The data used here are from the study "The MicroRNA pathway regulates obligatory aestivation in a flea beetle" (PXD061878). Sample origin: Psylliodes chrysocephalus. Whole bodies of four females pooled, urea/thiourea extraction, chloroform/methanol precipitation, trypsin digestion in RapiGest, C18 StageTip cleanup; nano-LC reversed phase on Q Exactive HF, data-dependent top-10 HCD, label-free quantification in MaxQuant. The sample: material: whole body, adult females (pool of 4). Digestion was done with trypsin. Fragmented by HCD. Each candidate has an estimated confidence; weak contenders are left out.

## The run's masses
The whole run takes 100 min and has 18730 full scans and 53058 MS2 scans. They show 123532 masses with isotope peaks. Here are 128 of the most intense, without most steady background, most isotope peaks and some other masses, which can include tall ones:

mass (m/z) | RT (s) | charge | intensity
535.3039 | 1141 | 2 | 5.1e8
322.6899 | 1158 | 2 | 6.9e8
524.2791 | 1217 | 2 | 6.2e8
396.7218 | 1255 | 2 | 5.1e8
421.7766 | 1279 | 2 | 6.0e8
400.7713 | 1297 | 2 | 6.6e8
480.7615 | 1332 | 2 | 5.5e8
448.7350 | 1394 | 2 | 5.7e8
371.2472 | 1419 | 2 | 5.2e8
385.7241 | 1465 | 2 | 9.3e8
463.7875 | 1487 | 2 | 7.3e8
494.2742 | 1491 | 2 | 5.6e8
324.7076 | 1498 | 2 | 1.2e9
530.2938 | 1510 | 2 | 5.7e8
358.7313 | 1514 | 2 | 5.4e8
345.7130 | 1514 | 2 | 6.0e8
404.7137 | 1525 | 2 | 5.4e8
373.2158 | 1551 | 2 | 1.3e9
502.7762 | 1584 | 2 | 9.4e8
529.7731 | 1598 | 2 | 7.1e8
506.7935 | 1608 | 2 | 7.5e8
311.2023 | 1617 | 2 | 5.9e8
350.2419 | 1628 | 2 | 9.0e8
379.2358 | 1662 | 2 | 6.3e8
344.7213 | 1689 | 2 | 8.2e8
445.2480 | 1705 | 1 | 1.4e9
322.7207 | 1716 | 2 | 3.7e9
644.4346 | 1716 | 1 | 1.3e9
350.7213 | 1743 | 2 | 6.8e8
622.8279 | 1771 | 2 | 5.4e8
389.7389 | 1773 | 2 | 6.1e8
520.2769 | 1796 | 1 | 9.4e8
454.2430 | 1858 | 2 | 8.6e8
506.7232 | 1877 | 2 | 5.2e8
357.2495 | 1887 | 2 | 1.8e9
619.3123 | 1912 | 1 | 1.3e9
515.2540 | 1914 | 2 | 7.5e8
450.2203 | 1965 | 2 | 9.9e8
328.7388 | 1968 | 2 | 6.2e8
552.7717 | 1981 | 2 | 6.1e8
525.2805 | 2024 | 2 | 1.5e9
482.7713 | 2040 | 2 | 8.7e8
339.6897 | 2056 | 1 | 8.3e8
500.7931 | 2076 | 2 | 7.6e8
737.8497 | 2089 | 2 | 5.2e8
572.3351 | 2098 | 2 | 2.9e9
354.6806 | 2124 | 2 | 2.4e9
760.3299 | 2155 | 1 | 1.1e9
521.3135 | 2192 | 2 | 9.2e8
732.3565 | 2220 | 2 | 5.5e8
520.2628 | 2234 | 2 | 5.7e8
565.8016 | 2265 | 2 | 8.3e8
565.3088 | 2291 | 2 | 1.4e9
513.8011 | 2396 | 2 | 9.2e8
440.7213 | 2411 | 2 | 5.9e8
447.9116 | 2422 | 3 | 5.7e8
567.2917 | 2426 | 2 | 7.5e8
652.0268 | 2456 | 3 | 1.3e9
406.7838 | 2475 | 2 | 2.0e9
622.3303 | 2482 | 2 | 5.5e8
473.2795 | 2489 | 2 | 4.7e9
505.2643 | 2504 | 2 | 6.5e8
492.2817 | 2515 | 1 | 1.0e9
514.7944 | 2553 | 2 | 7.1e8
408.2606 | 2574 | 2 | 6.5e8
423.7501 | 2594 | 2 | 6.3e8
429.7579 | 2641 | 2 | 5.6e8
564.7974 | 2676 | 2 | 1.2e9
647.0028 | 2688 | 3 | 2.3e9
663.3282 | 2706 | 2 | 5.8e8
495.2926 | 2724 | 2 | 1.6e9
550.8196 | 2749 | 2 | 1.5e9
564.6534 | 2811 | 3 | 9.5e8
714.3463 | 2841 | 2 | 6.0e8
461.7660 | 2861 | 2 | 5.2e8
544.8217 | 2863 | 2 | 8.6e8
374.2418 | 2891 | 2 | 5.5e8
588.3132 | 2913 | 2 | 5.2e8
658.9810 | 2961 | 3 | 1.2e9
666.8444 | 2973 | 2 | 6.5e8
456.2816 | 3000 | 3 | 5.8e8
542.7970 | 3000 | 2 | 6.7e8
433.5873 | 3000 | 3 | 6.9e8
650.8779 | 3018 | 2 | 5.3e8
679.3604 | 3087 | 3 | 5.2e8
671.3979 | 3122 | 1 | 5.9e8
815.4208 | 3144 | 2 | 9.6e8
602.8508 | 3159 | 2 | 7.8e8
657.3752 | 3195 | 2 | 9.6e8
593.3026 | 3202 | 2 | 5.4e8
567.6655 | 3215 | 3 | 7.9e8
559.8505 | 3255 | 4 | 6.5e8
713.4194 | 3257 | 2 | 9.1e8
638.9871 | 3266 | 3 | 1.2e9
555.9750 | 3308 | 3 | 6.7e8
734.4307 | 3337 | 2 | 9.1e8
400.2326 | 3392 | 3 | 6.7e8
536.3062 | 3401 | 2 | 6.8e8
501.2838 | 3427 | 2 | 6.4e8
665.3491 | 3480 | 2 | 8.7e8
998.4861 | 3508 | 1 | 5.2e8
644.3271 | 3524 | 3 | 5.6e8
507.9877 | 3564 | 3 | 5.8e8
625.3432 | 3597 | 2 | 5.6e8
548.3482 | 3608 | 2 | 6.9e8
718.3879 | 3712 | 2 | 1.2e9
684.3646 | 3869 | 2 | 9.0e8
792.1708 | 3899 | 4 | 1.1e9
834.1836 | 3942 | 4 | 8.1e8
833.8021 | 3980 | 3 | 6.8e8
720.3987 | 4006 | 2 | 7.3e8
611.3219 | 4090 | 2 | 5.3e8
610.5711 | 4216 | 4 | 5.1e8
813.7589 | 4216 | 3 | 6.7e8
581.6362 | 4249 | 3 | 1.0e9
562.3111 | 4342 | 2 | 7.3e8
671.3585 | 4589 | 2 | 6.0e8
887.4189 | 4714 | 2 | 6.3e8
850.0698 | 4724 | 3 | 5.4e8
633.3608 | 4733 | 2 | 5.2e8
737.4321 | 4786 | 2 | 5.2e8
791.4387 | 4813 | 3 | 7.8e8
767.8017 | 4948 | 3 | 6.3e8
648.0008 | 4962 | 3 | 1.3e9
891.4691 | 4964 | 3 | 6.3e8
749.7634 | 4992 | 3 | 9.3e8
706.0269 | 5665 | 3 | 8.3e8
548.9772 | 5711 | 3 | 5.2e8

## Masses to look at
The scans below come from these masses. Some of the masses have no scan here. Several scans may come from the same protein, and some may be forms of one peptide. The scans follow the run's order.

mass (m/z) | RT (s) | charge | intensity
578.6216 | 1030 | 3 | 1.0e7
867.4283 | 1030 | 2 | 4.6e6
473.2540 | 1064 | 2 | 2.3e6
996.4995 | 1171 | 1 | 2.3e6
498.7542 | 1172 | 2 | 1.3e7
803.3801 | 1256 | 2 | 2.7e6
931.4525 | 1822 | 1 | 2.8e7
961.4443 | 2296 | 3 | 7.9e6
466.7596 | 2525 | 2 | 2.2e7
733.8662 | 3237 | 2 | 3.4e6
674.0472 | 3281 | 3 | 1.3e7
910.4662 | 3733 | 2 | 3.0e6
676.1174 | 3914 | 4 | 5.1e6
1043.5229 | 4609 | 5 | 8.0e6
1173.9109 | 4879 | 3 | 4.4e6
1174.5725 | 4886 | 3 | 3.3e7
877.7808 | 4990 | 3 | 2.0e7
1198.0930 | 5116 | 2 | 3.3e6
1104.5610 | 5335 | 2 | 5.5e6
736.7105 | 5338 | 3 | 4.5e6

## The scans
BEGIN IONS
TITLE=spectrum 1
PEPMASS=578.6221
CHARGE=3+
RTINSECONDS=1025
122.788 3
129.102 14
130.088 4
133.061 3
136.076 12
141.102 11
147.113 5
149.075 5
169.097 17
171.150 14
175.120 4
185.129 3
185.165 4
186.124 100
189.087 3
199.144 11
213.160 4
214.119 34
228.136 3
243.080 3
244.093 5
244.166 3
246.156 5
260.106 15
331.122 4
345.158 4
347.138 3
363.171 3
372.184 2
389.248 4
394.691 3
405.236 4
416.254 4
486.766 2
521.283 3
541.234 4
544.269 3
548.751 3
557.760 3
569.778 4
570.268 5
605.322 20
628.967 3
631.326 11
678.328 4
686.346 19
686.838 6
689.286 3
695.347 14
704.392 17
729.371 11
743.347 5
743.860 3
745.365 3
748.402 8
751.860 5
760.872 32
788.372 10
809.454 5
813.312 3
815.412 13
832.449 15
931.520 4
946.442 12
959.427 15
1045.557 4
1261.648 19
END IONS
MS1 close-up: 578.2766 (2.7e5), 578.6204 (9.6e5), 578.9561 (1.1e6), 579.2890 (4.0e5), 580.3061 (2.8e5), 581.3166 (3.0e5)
Matched peaks: 147.11 (y1 +K); 389.25 (y3 +NK); 605.32 (y5 +SE); 704.39 (y6 +V); 832.45 (y7 +Q); 931.52 (y8 +V); 1045.56 (y9 +N); 1261.65 (y11 +SE); 631.33 (y11^2+); 695.35 (y12^2+ +Q); 760.87 (y13^2+ +M); 214.12 (b2 +NV); 345.16 (b3 +M); 689.29 (b6 +QSE); 129.10 (y1-H2O); 130.09 (y1-NH3); 815.41 (y7-NH3); 686.35 (y12-H2O^2+); 686.84 (y12-NH3^2+); 751.86 (y13-H2O^2+); 186.12 (a2); 228.14 (internal-VQ); 244.09 (internal-EN); 260.11 (internal-MQ); 331.12 (internal-SEN); 347.14 (internal-MQS); 372.18 (internal-ENK)
Candidates, best first:
* NVMQSENVQVSENKK - very strong
From: Uncharacterized protein (PSYICH_LOCUS9432, A0A9P0CXP6)

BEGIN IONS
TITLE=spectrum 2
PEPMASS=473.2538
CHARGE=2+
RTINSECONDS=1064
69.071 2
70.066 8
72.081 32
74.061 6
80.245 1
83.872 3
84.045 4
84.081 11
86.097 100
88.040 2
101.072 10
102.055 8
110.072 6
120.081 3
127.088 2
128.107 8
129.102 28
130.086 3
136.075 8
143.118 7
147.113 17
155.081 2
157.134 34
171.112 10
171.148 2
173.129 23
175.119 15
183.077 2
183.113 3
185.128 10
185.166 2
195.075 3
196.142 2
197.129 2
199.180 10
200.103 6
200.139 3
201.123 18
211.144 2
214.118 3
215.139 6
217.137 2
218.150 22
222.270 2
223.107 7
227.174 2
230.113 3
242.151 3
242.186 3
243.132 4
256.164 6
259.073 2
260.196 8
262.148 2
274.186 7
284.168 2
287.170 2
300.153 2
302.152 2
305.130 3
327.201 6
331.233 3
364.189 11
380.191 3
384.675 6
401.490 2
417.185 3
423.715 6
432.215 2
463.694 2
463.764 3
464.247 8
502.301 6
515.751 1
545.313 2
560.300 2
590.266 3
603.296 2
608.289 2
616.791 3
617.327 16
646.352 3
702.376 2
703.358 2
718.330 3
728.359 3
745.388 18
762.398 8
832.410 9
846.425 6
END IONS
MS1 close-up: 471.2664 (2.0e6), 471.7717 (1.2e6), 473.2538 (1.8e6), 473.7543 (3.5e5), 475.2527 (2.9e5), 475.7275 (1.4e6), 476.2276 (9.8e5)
Matched peaks: 175.12 (y1 +R); 274.19 (y2 +V); 502.30 (y4 +DI); 617.33 (y5 +D); 745.39 (y6 +Q); 846.43 (y7 +T); 423.72 (y7^2+); 201.12 (b2 +VT); 728.36 (y6-NH3); 364.19 (y6-H2O^2+); 183.11 (b2-H2O); 173.13 (a2); 464.25 (p-H2O^2+); 230.11 (internal-TQ); 72.08 (immonium V); 74.06 (immonium T); 84.05 (immonium Q-NH3); 86.10 (immonium L/I); 88.04 (immonium D); 101.07 (immonium Q)
Candidates, best first:
* VTQDDIVR - strong
From: Mitochondrial-processing peptidase subunit alpha (PSYICH_LOCUS11968, A0A9P0D623)

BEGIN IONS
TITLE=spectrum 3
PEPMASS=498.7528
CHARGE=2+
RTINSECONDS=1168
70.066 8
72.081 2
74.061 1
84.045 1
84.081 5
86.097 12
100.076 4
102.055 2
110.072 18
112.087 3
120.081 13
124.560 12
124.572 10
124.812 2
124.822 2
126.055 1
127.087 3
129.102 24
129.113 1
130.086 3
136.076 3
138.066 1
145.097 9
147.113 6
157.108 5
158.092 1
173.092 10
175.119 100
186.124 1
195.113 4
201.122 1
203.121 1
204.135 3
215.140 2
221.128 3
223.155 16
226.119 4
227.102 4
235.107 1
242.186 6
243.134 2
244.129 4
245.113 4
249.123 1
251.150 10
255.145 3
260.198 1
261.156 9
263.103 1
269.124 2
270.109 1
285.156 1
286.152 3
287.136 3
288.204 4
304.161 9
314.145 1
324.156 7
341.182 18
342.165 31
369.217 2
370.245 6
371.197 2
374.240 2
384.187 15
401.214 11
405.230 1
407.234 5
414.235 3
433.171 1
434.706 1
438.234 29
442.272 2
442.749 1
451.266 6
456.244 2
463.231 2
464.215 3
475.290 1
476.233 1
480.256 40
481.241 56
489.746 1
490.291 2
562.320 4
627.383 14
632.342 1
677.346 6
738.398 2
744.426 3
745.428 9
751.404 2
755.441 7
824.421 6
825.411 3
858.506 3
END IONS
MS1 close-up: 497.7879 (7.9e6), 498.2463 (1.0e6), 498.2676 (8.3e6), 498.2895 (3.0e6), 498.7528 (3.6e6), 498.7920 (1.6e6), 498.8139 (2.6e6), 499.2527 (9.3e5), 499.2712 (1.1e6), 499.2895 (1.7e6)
Matched peaks: 147.11 (y1 +K); 261.16 (y2 +N); 374.24 (y3 +I); 475.29 (y4 +T); 562.32 (y5 +S); 677.35 (y6 +D); 824.42 (y7 +F); 463.23 (y8^2+ +T); 173.09 (b2 +AT); 129.10 (y1-H2O); 130.09 (y1-NH3); 244.13 (y2-NH3); 145.10 (a2); 489.75 (p-H2O^2+); 74.06 (immonium T); 84.08 (immonium K-NH3); 86.10 (immonium L/I); 120.08 (immonium F)
Candidates, best first:
* ATFDSTINK - strong
From: Uncharacterized protein (PSYICH_LOCUS9432, A0A9P0CXP6)

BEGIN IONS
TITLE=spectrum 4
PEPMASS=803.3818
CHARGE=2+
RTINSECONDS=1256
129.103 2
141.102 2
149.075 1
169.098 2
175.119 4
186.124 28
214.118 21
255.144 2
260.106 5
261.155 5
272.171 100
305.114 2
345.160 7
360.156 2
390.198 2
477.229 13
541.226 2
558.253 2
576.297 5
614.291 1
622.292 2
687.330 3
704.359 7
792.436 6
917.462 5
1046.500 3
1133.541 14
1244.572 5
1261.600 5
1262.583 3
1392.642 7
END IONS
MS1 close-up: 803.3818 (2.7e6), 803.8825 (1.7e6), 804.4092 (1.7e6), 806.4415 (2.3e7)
Compared with scan 1, the neutral mass is about 128.10 Da lighter. Recurring here: that scan's b2 and b3. Moved by the same mass: scan 1's y3 to 261.16 (y2 here), y5 to 477.23 (y4 here), y6 to 576.30 (y5 here), y7 to 704.36 (y6 here), y9 to 917.46 (y8 here).
Matched peaks: 261.16 (y2 +NK); 390.20 (y3 +E); 477.23 (y4 +S); 576.30 (y5 +V); 704.36 (y6 +Q); 917.46 (y8 +NV); 1046.50 (y9 +E); 1133.54 (y10 +S); 1261.60 (y11 +Q); 1392.64 (y12 +M); 214.12 (b2 +NV); 345.16 (b3 +M); 129.10 (y1-H2O); 687.33 (y6-NH3); 1244.57 (y11-NH3); 186.12 (a2); 260.11 (internal-MQ)
Candidates, best first:
* NVMQSENVQVSENK - very strong
From: Uncharacterized protein (PSYICH_LOCUS9432, A0A9P0CXP6)

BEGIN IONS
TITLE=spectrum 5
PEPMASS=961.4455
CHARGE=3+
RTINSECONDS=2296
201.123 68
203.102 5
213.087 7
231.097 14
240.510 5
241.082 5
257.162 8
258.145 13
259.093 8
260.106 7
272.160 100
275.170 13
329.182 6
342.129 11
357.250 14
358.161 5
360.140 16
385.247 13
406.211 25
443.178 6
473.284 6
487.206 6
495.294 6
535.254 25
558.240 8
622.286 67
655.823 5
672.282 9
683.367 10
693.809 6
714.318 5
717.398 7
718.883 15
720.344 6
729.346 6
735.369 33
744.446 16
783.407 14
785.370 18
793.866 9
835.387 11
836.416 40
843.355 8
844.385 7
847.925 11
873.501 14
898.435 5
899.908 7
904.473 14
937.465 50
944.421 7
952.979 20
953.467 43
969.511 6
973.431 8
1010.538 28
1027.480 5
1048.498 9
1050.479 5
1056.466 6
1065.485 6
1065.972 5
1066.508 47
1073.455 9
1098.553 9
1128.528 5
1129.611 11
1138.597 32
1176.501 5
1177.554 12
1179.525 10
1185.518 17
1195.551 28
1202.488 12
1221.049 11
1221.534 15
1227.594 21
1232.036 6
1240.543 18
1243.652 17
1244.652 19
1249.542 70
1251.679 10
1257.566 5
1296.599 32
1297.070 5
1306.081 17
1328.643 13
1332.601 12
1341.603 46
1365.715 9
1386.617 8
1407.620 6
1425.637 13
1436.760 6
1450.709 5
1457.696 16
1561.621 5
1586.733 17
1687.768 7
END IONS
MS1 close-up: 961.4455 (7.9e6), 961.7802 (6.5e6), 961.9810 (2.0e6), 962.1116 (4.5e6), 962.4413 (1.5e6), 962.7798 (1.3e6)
Matched peaks: 275.17 (y2 +QK); 406.21 (y3 +M); 535.25 (y4 +E); 622.29 (y5 +S); 735.37 (y6 +L); 836.42 (y7 +T); 937.47 (y8 +T); 1066.51 (y9 +E); 1195.55 (y10 +E); 1296.60 (y11 +T); 1425.64 (y12 +E); 1185.52 (y20^2+); 1249.54 (y22^2+ +GA); 1306.08 (y23^2+ +I); 1341.60 (y24^2+ +A); 201.12 (b2 +TV); 272.16 (b3 +A); 385.25 (b4 +I); 969.51 (b10); 1098.55 (b11 +E); 1227.59 (b12 +E); 1328.64 (b13 +T); 1457.70 (b14 +E); 729.35 (b14^2+); 1586.73 (b15 +E); 793.87 (b15^2+); 1687.77 (b16 +T); 844.39 (b16^2+); 973.43 (b18^2+ +EE); 257.16 (y2-H2O); 258.15 (y2-NH3); 1048.50 (y9-H2O); 1407.62 (y12-H2O); 1176.50 (y20-H2O^2+); 1240.54 (y22-H2O^2+); 1297.07 (y23-H2O^2+); 1332.60 (y24-H2O^2+); 495.29 (b6-H2O); 655.82 (b13-H2O^2+); 720.34 (b14-H2O^2+); 835.39 (b16-H2O^2+); 899.91 (b17-H2O^2+); 1065.49 (b20-H2O^2+); 1065.97 (b20-NH3^2+); 357.25 (a4); 203.10 (internal-TT); 213.09 (internal-ET-H2O); 231.10 (internal-ET); 241.08 (internal-EE-H2O); 259.09 (internal-EE); 260.11 (internal-MQ); 342.13 (internal-EET-H2O); 360.14 (internal-EET)
Candidates, best first:
* TVAIGAGNREEETEETEETTLSEMQK - very strong
From: Uncharacterized protein (PSYICH_LOCUS9432, A0A9P0CXP6)

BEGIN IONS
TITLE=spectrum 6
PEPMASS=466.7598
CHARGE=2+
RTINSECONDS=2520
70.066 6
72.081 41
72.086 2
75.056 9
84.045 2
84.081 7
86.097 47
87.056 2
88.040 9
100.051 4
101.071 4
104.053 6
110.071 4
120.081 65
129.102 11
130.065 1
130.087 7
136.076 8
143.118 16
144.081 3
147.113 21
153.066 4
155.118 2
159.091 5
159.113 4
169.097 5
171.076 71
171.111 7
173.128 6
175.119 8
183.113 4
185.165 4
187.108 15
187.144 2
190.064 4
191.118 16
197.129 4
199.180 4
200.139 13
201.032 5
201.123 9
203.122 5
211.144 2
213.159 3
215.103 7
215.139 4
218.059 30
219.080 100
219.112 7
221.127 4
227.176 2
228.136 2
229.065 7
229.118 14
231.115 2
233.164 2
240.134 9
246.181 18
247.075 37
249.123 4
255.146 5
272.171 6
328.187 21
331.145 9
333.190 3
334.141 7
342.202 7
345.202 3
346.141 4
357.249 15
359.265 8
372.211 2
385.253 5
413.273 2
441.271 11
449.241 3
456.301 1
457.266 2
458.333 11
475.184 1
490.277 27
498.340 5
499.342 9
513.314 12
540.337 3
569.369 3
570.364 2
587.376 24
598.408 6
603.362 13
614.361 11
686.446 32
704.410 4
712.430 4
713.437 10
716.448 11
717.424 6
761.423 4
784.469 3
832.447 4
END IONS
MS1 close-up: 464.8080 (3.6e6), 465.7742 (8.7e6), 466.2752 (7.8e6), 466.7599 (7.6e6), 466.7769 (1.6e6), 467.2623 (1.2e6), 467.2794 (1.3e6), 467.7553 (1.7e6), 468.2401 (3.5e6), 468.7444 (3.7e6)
Matched peaks: 147.11 (y1 +K); 246.18 (y2 +V); 359.27 (y3 +I); 458.33 (y4 +V); 587.38 (y5 +E); 686.45 (y6 +V); 247.08 (b2 +DM); 346.14 (b3 +V); 475.18 (b4 +E); 129.10 (y1-H2O); 130.09 (y1-NH3); 569.37 (y5-H2O); 229.07 (b2-H2O); 88.04 (a1); 219.08 (a2); 328.19 (internal-VEV); 342.20 (internal-EVI); 441.27 (internal-VEVI); 72.08 (immonium V); 84.05 (immonium E-H2O); 84.08 (immonium K-NH3); 86.10 (immonium L/I); 104.05 (immonium M)
Candidates, best first:
* DMVEVIVK - very strong
From: Mitochondrial-processing peptidase subunit alpha (PSYICH_LOCUS11968, A0A9P0D623)

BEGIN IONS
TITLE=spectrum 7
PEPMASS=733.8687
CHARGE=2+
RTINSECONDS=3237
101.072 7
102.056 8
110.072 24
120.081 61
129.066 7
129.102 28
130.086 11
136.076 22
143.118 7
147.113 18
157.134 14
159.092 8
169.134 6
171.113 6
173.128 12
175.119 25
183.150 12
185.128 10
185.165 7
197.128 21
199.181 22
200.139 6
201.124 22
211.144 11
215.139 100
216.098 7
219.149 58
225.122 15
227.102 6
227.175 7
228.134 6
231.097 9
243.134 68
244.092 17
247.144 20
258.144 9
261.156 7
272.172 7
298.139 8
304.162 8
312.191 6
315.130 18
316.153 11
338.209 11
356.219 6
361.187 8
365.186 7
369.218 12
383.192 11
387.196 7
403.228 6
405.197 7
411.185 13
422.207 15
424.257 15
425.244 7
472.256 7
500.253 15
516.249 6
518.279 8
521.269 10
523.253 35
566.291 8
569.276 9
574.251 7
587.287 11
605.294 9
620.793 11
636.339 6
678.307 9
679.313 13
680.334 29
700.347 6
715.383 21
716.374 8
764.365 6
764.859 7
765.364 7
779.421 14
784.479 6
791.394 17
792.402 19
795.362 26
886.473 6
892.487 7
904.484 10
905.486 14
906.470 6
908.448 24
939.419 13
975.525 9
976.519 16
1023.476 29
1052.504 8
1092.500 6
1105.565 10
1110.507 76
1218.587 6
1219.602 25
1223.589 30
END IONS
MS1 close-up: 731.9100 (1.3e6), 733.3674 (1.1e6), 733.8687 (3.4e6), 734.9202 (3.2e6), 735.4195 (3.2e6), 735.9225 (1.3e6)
Matched peaks: 175.12 (y1 +R); 304.16 (y2 +E); 403.23 (y3 +V); 566.29 (y4 +Y); 680.33 (y5 +N); 795.36 (y6 +D); 908.45 (y7 +L); 1023.48 (y8 +D); 1110.51 (y9 +S); 1223.59 (y10 +I); 243.13 (b2 +EI); 356.22 (b3 +I); 1092.50 (y9-H2O); 225.12 (b2-H2O); 338.21 (b3-H2O); 425.24 (b4-H2O); 102.06 (a1); 215.14 (a2); 136.08 (immonium Y)
Candidates, best first:
* EIISDLDNYVER with an M+1 precursor - strong
From: Uncharacterized protein (PSYICH_LOCUS9432, A0A9P0CXP6)

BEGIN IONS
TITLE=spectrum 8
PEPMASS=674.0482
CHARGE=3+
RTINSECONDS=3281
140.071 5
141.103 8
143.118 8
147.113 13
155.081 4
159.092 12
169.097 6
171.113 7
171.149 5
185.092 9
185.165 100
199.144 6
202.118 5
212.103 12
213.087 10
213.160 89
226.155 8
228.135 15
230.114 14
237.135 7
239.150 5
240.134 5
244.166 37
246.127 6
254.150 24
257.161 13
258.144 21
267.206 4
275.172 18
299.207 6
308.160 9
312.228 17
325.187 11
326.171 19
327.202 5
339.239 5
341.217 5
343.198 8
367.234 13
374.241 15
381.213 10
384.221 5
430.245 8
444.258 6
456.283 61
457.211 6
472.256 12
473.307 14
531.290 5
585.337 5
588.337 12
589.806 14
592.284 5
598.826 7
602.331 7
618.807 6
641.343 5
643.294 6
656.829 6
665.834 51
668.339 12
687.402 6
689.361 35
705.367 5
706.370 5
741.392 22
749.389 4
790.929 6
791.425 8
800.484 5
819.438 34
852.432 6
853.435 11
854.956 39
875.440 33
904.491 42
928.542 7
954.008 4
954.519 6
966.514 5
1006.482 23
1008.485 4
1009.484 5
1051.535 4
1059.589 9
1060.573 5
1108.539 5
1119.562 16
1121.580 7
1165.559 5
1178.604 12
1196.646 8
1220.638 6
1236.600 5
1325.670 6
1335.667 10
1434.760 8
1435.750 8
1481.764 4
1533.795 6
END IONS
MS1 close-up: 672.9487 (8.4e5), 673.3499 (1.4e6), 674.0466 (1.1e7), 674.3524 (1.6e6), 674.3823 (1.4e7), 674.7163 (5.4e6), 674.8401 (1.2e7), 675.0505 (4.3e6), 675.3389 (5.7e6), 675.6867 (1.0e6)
Matched peaks: 147.11 (y1 +K); 275.17 (y2 +Q); 374.24 (y3 +V); 473.31 (y4 +V); 588.34 (y5 +D); 687.40 (y6 +V); 800.48 (y7 +L); 928.54 (y8 +Q); 1059.59 (y9 +M); 1196.65 (y10 +H); 598.83 (y10^2+); 1325.67 (y11 +E); 1481.76 (y13 +GV); 741.39 (y13^2+); 790.93 (y14^2+ +V); 819.44 (y15^2+ +G); 854.96 (y16^2+ +A); 904.49 (y17^2+ +V); 213.16 (b2 +IV); 312.23 (b3 +V); 1220.64 (b12); 257.16 (y2-H2O); 258.14 (y2-NH3); 456.28 (y4-NH3); 185.17 (a2); 143.12 (internal-VA-CO); 171.11 (internal-VA); 171.15 (internal-VV-CO); 199.14 (internal-VV); 228.14 (internal-VQ); 327.20 (internal-VVQ); 341.22 (internal-QLV); 472.26 (internal-MQLV); 791.43 (y14^2+ iso1)
Candidates, best first:
* IVVAGVGVEHMQLVDVVQK - very strong
From: Mitochondrial-processing peptidase subunit alpha (PSYICH_LOCUS11968, A0A9P0D623)

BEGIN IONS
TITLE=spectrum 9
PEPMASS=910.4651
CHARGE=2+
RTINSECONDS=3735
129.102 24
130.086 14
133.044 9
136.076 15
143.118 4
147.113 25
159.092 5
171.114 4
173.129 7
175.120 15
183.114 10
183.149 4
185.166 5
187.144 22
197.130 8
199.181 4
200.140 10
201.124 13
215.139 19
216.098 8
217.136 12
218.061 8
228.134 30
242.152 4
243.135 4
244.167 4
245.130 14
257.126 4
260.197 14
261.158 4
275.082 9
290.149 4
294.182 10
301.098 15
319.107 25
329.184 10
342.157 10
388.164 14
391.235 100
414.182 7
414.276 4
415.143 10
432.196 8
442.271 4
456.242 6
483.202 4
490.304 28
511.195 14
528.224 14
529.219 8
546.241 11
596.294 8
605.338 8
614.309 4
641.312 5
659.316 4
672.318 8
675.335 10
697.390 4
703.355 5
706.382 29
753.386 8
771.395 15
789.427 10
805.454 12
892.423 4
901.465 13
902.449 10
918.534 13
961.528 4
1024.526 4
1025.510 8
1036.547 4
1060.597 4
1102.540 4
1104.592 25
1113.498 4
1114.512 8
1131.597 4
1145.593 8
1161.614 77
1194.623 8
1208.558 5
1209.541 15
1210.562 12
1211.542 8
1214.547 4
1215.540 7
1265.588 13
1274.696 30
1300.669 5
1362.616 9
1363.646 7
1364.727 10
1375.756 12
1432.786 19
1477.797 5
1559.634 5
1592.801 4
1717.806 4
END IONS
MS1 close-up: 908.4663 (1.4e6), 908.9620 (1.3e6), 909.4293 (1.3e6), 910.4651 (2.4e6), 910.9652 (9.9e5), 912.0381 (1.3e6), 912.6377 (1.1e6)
Matched peaks: 147.11 (y1 +K); 294.18 (y2 +F); 391.24 (y3 +P); 490.30 (y4 +V); 605.34 (y5 +D); 706.38 (y6 +T); 805.45 (y7 +V); 918.53 (y8 +L); 1104.59 (y10 +GE); 1161.61 (y11 +G); 1274.70 (y12 +L); 1375.76 (y13 +T); 1432.79 (y14 +G); 1592.80 (y15 +C[Carbamidomethyl]); 228.13 (b2 +LN); 388.16 (b3 +C[Carbamidomethyl]); 546.24 (b5 +GT); 659.32 (b6 +L); 129.10 (y1-H2O); 130.09 (y1-NH3); 528.22 (b5-H2O); 641.31 (b6-H2O); 200.14 (a2); 901.47 (p-H2O^2+); 143.12 (internal-LG-CO); 171.11 (internal-LG); 173.13 (internal-VT-CO); 183.11 (internal-VT-H2O); 187.14 (internal-TL-CO); 197.13 (internal-VP); 201.12 (internal-VT); 215.14 (internal-TL); 217.14 (internal-PF-CO); 218.06 (internal-C[Carbamidomethyl]G); 243.14 (internal-EL); 245.13 (internal-PF); 275.08 (internal-NC[Carbamidomethyl]); 301.10 (internal-C[Carbamidomethyl]GT-H2O); 319.11 (internal-C[Carbamidomethyl]GT); 329.18 (internal-GTLG); 133.04 (immonium C(cam))
Candidates, best first:
* LNC[Carbamidomethyl]GTLGGELVTDVPFK - very strong
From: Phosrestin-1 (PSYICH_LOCUS2161, A0A9P0CH19)

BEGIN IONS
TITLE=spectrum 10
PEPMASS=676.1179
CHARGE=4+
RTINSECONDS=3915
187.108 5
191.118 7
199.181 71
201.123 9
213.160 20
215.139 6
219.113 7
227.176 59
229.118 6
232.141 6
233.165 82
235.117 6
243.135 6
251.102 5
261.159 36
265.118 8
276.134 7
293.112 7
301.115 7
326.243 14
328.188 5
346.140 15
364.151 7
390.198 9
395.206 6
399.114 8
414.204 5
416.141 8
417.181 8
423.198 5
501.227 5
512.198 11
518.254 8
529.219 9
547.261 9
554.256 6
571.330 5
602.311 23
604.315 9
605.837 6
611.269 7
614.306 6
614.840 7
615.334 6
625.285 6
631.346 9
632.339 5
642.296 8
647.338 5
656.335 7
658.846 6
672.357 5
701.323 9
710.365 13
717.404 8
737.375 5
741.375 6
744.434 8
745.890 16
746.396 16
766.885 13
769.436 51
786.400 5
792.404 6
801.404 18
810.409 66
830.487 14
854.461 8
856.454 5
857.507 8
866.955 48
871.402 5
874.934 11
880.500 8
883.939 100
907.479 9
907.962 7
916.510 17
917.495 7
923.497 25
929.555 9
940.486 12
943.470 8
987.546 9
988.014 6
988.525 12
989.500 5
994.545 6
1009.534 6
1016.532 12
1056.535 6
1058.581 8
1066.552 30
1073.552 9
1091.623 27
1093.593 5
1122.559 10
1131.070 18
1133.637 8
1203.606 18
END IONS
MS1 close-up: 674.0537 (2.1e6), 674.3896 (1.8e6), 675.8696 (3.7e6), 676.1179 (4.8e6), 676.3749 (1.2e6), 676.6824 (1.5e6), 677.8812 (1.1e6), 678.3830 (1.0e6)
Matched peaks: 390.20 (y3 +NEK); 518.25 (y4 +Q); 631.35 (y5 +L); 744.43 (y6 +L); 857.51 (y7 +L); 1091.62 (y9 +PH); 614.84 (y10^2+ +H); 672.36 (y11^2+ +D); 745.89 (y12^2+ +F); 810.41 (y13^2+ +E); 866.96 (y14^2+ +I); 923.50 (y15^2+ +I); 988.01 (y16^2+ +E); 1016.53 (y17^2+ +G); 1073.55 (y18^2+ +N); 1131.07 (y19^2+ +D); 227.18 (b2 +IL); 326.24 (b3 +V); 854.46 (b8); 501.23 (y4-NH3); 614.31 (y5-NH3); 605.84 (y10-H2O^2+); 737.38 (y12-NH3^2+); 801.40 (y13-H2O^2+); 1122.56 (y19-NH3^2+); 199.18 (a2); 301.12 (internal-NGE); 328.19 (internal-VLD); 416.14 (internal-DNGE); 746.40 (y12^2+ iso1)
Candidates, best first:
* ILVLDNGEIIEFDHPHLLLQNEK with an M+2 precursor - very strong
From: Uncharacterized protein (PSYICH_LOCUS1019, A0A9P0G3T6)

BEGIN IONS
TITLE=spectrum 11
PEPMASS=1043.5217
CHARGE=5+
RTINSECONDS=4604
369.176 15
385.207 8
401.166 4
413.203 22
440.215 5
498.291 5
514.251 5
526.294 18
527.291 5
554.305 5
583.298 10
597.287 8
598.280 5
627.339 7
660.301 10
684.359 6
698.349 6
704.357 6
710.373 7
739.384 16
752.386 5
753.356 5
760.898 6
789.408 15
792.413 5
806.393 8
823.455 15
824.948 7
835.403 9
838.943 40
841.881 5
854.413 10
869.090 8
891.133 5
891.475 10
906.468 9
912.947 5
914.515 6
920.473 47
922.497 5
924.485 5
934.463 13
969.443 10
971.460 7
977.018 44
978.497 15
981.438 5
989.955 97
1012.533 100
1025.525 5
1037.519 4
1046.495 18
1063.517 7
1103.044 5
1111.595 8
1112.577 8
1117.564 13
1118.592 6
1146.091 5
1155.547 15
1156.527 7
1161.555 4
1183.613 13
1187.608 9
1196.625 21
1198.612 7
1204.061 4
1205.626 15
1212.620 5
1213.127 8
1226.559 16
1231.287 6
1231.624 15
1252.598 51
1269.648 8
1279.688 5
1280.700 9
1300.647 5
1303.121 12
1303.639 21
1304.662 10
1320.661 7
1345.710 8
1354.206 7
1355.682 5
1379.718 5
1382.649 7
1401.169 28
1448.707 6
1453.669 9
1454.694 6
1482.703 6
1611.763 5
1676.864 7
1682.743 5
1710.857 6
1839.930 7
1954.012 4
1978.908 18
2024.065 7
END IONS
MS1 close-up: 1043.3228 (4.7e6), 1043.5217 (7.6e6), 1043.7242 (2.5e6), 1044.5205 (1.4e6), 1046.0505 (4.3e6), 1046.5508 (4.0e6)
Matched peaks: none
Candidates, best first: unknown

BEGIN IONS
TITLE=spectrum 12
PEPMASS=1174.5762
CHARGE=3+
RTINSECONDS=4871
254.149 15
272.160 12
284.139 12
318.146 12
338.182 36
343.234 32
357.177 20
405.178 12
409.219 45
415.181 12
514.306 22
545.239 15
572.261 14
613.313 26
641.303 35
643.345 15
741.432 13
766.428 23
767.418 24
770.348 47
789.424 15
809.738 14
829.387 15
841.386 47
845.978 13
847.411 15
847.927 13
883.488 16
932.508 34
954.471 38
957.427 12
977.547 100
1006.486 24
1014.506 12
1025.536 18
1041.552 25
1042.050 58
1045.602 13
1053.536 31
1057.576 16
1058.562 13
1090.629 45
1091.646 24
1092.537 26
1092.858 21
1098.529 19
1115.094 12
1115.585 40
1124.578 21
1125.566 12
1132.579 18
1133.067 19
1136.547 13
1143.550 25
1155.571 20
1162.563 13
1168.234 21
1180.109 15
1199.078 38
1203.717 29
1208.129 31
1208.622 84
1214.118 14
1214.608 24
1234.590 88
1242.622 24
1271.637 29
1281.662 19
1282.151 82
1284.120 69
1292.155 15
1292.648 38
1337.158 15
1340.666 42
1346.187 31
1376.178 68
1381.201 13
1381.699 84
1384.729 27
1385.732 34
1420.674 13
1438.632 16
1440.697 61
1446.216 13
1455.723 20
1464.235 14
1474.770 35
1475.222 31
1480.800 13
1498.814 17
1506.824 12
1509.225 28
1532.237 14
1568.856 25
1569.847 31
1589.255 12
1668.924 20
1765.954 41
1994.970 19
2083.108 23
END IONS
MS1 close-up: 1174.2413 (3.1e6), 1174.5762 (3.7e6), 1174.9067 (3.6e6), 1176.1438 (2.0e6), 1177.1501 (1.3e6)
Matched peaks: 343.23 (y3 +PVK); 514.31 (y5 +GN); 643.35 (y6 +E); 1014.51 (y9 +EEI); 1143.55 (y10 +E); 1271.64 (y11 +K); 1384.73 (y12 +L); 1568.86 (y14 +AI); 1041.55 (y18^2+); 1115.09 (y19^2+ +F); 1208.13 (y21^2+ +GE); 1281.66 (y22^2+ +F); 1346.19 (y23^2+ +Q[Deamidated]); 1381.70 (y24^2+ +A); 1446.22 (y25^2+ +E); 272.16 (b3 +ITG); 572.26 (b6 +AND); 1438.63 (b14); 1532.24 (b28^2+); 1589.26 (b29^2+ +N); 1480.80 (y13-NH3); 1337.16 (y23-H2O^2+); 254.15 (b3-H2O); 1168.23 (p-NH3^3+); 1042.05 (y18^2+ iso1); 1208.62 (y21^2+ iso1); 1385.73 (y12 iso1); 1569.85 (y14 iso1)
Candidates, best first:
* ITGANDGEAQ[Deamidated]FGEFPWMVAILKEEEIEGNPVK with an M+2 precursor - moderate
* ITGANDGEAQFGEFPWMVAILKEEEIEGNPVK with an M+3 precursor - very weak
From: Phenoloxidase-activating factor 2 (PSYICH_LOCUS8850, A0A9P0GAW6)
Likely co-fragmented peptide: IDQFHEALVASGAVMEEALGWERPAYFVNDR (3+), giving 357.18 (b3); 641.30 (b5); 770.35 (b6); 841.39 (b7); 954.47 (b8); 1053.54 (b9); 1124.58 (b10)

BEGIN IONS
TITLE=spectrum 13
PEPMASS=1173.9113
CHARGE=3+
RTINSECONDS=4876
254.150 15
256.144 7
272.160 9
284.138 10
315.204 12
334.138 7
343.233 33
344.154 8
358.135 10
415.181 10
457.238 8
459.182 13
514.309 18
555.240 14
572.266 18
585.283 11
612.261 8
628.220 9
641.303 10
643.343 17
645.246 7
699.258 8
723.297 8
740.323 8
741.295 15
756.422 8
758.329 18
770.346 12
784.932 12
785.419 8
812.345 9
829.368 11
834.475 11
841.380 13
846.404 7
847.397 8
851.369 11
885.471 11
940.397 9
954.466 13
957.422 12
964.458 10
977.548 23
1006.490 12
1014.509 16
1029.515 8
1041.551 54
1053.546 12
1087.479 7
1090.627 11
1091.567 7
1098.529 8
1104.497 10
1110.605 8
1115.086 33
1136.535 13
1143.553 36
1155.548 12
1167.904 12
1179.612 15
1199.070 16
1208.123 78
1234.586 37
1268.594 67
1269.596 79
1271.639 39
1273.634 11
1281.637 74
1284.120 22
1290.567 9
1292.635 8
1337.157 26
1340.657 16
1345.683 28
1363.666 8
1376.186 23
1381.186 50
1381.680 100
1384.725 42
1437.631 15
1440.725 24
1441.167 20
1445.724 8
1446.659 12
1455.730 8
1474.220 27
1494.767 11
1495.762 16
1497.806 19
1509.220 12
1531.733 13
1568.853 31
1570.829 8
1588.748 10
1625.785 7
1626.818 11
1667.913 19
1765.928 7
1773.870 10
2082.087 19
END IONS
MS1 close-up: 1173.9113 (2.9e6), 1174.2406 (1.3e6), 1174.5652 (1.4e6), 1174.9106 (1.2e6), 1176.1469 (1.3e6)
Matched peaks: 343.23 (y3 +PVK); 643.34 (y6 +EGN); 756.42 (y7 +I); 885.47 (y8 +E); 1014.51 (y9 +E); 1143.55 (y10 +E); 1271.64 (y11 +K); 1384.73 (y12 +L); 1497.81 (y13 +I); 1568.85 (y14 +A); 784.93 (y14^2+); 1667.91 (y15 +V); 834.48 (y15^2+); 2082.09 (y18 +PWM); 1041.55 (y18^2+); 1115.09 (y19^2+ +F); 1179.61 (y20^2+ +E); 1208.12 (y21^2+ +G); 1281.64 (y22^2+ +F); 1345.68 (y23^2+ +Q); 1381.19 (y24^2+ +A); 1445.72 (y25^2+ +E); 1474.22 (y26^2+ +G); 272.16 (b3 +ITG); 457.24 (b5 +AN); 572.27 (b6 +D); 758.33 (b8 +GE); 829.37 (b9 +A); 957.42 (b10 +Q); 1104.50 (b11 +F); 1290.57 (b13 +GE); 1437.63 (b14 +F); 1531.73 (b28^2+); 1588.75 (b29^2+ +N); 1337.16 (y23-NH3^2+); 254.15 (b3-H2O); 555.24 (b6-NH3); 612.26 (b7-NH3); 740.32 (b8-H2O); 741.30 (b8-NH3); 812.35 (b9-NH3); 940.40 (b10-NH3); 1087.48 (b11-NH3); 1167.90 (p-NH3^3+); 256.14 (internal-PW-CO); 284.14 (internal-PW); 334.14 (internal-FGE); 344.15 (internal-TGAN); 358.14 (internal-GAND); 415.18 (internal-PWM); 585.28 (internal-PWMVA); 1381.68 (y24^2+ iso1)
Candidates, best first:
* ITGANDGEAQFGEFPWMVAILKEEEIEGNPVK with an M+1 precursor - very strong
From: Phenoloxidase-activating factor 2 (PSYICH_LOCUS8850, A0A9P0GAW6)

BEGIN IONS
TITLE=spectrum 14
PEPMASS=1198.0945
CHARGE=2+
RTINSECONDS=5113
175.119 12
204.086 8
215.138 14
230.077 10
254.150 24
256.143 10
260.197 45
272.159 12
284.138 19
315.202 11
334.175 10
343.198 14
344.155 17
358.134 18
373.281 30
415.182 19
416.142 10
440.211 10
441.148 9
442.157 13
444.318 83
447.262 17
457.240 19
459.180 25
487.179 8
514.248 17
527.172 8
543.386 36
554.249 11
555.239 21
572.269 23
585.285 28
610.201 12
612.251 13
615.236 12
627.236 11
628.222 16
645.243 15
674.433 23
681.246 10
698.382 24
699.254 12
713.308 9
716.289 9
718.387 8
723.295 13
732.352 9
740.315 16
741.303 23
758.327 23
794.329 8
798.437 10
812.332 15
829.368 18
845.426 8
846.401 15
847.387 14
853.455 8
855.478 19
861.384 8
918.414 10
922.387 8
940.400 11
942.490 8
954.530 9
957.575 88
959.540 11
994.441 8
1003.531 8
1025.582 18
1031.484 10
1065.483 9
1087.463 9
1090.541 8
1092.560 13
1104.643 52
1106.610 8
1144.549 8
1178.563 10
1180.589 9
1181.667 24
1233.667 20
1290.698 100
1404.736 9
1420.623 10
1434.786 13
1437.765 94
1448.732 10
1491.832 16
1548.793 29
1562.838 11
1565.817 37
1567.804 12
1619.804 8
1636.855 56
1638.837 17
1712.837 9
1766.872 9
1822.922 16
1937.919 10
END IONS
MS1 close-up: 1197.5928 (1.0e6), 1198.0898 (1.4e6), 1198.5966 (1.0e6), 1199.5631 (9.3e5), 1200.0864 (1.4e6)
Matched peaks: 260.20 (y2 +LK); 373.28 (y3 +I); 444.32 (y4 +A); 543.39 (y5 +V); 674.43 (y6 +M); 957.58 (y8 +PW); 1104.64 (y9 +F); 1233.67 (y10 +E); 1290.70 (y11 +G); 1437.77 (y12 +F); 1565.82 (y13 +Q); 1636.86 (y14 +A); 1822.92 (y16 +GE); 1937.92 (y17 +D); 1090.54 (y20^2+ +GAN); 215.14 (b2 +IT); 272.16 (b3 +G); 343.20 (b4 +A); 457.24 (b5 +N); 572.27 (b6 +D); 758.33 (b8 +GE); 829.37 (b9 +A); 1548.79 (y13-NH3); 1619.80 (y14-NH3); 254.15 (b3-H2O); 440.21 (b5-NH3); 554.25 (b6-H2O); 555.24 (b6-NH3); 612.25 (b7-NH3); 740.32 (b8-H2O); 741.30 (b8-NH3); 812.33 (b9-NH3); 940.40 (b10-NH3); 1087.46 (b11-NH3); 1420.62 (b14-NH3); 315.20 (a4); 230.08 (internal-ND); 256.14 (internal-PW-CO); 284.14 (internal-PW); 344.16 (internal-TGAN); 358.13 (internal-GAND); 415.18 (internal-PWM); 416.14 (internal-NDGE); 514.25 (internal-PWMV); 585.29 (internal-PWMVA)
Candidates, best first:
* ITGANDGEAQFGEFPWMVAILK with an M+1 precursor - very strong
From: Phenoloxidase-activating factor 2 (PSYICH_LOCUS8850, A0A9P0GAW6)

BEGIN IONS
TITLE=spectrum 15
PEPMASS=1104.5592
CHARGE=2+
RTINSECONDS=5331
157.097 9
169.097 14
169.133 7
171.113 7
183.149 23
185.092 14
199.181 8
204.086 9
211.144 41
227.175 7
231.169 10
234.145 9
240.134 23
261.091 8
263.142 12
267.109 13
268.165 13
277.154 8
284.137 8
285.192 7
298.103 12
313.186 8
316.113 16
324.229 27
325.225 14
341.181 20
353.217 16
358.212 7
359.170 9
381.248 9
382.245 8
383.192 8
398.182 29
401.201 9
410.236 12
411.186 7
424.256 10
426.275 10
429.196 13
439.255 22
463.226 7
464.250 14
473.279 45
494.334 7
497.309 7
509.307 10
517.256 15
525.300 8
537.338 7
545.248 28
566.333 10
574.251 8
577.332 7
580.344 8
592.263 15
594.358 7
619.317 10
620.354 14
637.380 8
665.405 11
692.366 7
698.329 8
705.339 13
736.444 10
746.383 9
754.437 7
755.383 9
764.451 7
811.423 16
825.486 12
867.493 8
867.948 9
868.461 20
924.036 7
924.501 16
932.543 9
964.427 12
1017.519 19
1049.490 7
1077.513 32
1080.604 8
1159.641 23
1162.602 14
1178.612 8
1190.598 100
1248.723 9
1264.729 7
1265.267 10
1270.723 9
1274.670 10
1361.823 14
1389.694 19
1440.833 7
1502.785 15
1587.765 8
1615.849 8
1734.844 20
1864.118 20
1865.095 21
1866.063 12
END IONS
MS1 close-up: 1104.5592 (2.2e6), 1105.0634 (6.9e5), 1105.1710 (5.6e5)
Matched peaks: 234.15 (y2 +SK); 464.25 (y4 +MV); 577.33 (y5 +I); 692.37 (y6 +D); 1159.64 (y11); 1274.67 (y12 +D); 1389.69 (y13 +D); 1502.79 (y14 +L); 1615.85 (y15 +L); 316.11 (b3 +EAD); 429.20 (b4 +I); 592.26 (b5 +Y); 705.34 (b6 +L); 298.10 (b3-H2O); 411.19 (b4-H2O); 574.25 (b5-H2O); 401.20 (a4)
Candidates, best first:
* EADIYLLDDPLSAVDIMVSK with an M+1 precursor - strong
From: Uncharacterized protein (PSYICH_LOCUS1019, A0A9P0G3T6)

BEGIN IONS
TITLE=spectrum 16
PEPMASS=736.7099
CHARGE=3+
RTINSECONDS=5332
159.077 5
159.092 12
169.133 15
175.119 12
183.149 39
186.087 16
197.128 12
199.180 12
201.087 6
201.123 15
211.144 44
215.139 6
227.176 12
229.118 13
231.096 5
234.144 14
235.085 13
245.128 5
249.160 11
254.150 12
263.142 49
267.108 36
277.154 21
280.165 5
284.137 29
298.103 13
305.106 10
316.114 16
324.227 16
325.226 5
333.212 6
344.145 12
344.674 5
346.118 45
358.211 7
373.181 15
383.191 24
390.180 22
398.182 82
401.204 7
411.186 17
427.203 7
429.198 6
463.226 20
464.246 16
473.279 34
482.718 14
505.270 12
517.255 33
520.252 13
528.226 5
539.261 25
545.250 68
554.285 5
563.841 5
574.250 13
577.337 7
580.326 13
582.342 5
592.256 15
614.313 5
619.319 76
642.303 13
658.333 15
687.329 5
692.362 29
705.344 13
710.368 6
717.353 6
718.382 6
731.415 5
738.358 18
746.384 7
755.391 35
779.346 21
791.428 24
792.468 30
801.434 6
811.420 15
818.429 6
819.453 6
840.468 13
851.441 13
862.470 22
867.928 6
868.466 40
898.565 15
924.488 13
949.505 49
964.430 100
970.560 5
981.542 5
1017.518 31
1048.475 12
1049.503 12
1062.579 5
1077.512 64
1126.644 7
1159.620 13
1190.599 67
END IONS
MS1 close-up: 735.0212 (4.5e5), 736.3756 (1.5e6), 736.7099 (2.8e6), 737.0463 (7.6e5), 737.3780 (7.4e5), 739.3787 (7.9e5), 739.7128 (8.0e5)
Matched peaks: 234.14 (y2 +SK); 333.21 (y3 +V); 464.25 (y4 +M); 577.34 (y5 +I); 692.36 (y6 +D); 791.43 (y7 +V); 862.47 (y8 +A); 949.51 (y9 +S); 1062.58 (y10 +L); 1159.62 (y11 +P); 580.33 (y11^2+); 201.09 (b2 +EA); 316.11 (b3 +D); 429.20 (b4 +I); 592.26 (b5 +Y); 705.34 (b6 +L); 818.43 (b7 +L); 1048.48 (b9 +DD); 280.17 (y5-H2O^2+); 298.10 (b3-H2O); 411.19 (b4-H2O); 574.25 (b5-H2O); 687.33 (b6-H2O); 401.20 (a4)
Candidates, best first:
* EADIYLLDDPLSAVDIMVSK with an M+1 precursor - very strong
From: Uncharacterized protein (PSYICH_LOCUS1019, A0A9P0G3T6)

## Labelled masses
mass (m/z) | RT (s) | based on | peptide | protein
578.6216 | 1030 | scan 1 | NVMQSENVQVSENKK | Uncharacterized protein (A0A9P0CXP6)
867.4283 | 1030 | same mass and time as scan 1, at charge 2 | NVMQSENVQVSENKK | Uncharacterized protein (A0A9P0CXP6)
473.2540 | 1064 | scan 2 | VTQDDIVR | Mitochondrial-processing peptidase subunit alpha (A0A9P0D623)
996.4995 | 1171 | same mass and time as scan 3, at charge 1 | ATFDSTINK | Uncharacterized protein (A0A9P0CXP6)
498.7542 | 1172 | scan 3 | ATFDSTINK | Uncharacterized protein (A0A9P0CXP6)
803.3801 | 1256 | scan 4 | NVMQSENVQVSENK | Uncharacterized protein (A0A9P0CXP6)
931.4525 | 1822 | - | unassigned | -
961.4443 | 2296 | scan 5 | TVAIGAGNREEETEETEETTLSEMQK | Uncharacterized protein (A0A9P0CXP6)
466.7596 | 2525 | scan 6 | DMVEVIVK | Mitochondrial-processing peptidase subunit alpha (A0A9P0D623)
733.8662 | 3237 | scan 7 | EIISDLDNYVER with an M+1 precursor | Uncharacterized protein (A0A9P0CXP6)
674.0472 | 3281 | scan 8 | IVVAGVGVEHMQLVDVVQK | Mitochondrial-processing peptidase subunit alpha (A0A9P0D623)
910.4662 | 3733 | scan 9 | LNC[Carbamidomethyl]GTLGGELVTDVPFK | Phosrestin-1 (A0A9P0CH19)
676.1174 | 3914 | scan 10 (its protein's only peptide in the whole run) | ILVLDNGEIIEFDHPHLLLQNEK with an M+2 precursor | Uncharacterized protein (A0A9P0G3T6) (rests on one peptide)
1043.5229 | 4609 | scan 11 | unassigned | -
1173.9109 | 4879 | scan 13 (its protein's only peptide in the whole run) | ITGANDGEAQFGEFPWMVAILKEEEIEGNPVK with an M+1 precursor | Phenoloxidase-activating factor 2 (A0A9P0GAW6) (rests on one peptide)
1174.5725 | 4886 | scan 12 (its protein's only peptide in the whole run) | ITGANDGEAQ[Deamidated]FGEFPWMVAILKEEEIEGNPVK with an M+2 precursor (uncertain) | Phenoloxidase-activating factor 2 (A0A9P0GAW6) (rests on one peptide)
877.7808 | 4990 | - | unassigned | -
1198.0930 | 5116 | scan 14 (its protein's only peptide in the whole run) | ITGANDGEAQFGEFPWMVAILK with an M+1 precursor | Phenoloxidase-activating factor 2 (A0A9P0GAW6) (rests on one peptide)
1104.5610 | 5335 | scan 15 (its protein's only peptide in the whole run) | EADIYLLDDPLSAVDIMVSK with an M+1 precursor | Uncharacterized protein (A0A9P0G3T6) (rests on one peptide)
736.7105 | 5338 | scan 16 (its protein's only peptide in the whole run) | EADIYLLDDPLSAVDIMVSK with an M+1 precursor | Uncharacterized protein (A0A9P0G3T6) (rests on one peptide)

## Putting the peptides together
- Scans 1, 3, 4, 5 and 7: 5 peptides of Uncharacterized protein (PSYICH_LOCUS9432, A0A9P0CXP6). These scans cover residues 13-38, 50-58, 74-88 and 280-291 of its 351 residues.
- Scans 2, 6 and 8: 3 peptides of Mitochondrial-processing peptidase subunit alpha (PSYICH_LOCUS11968, A0A9P0D623). These scans cover residues 260-278, 410-417 and 479-486 of its 534 residues.
- Scans 10, 15 and 16: 2 peptides of Uncharacterized protein (PSYICH_LOCUS1019, A0A9P0G3T6). These scans cover residues 553-572 and 1269-1291 of its 1322 residues.
- Scans 12, 13 and 14: 2 peptides of Phenoloxidase-activating factor 2 (PSYICH_LOCUS8850, A0A9P0GAW6). These scans cover residues 148-179 of its 412 residues.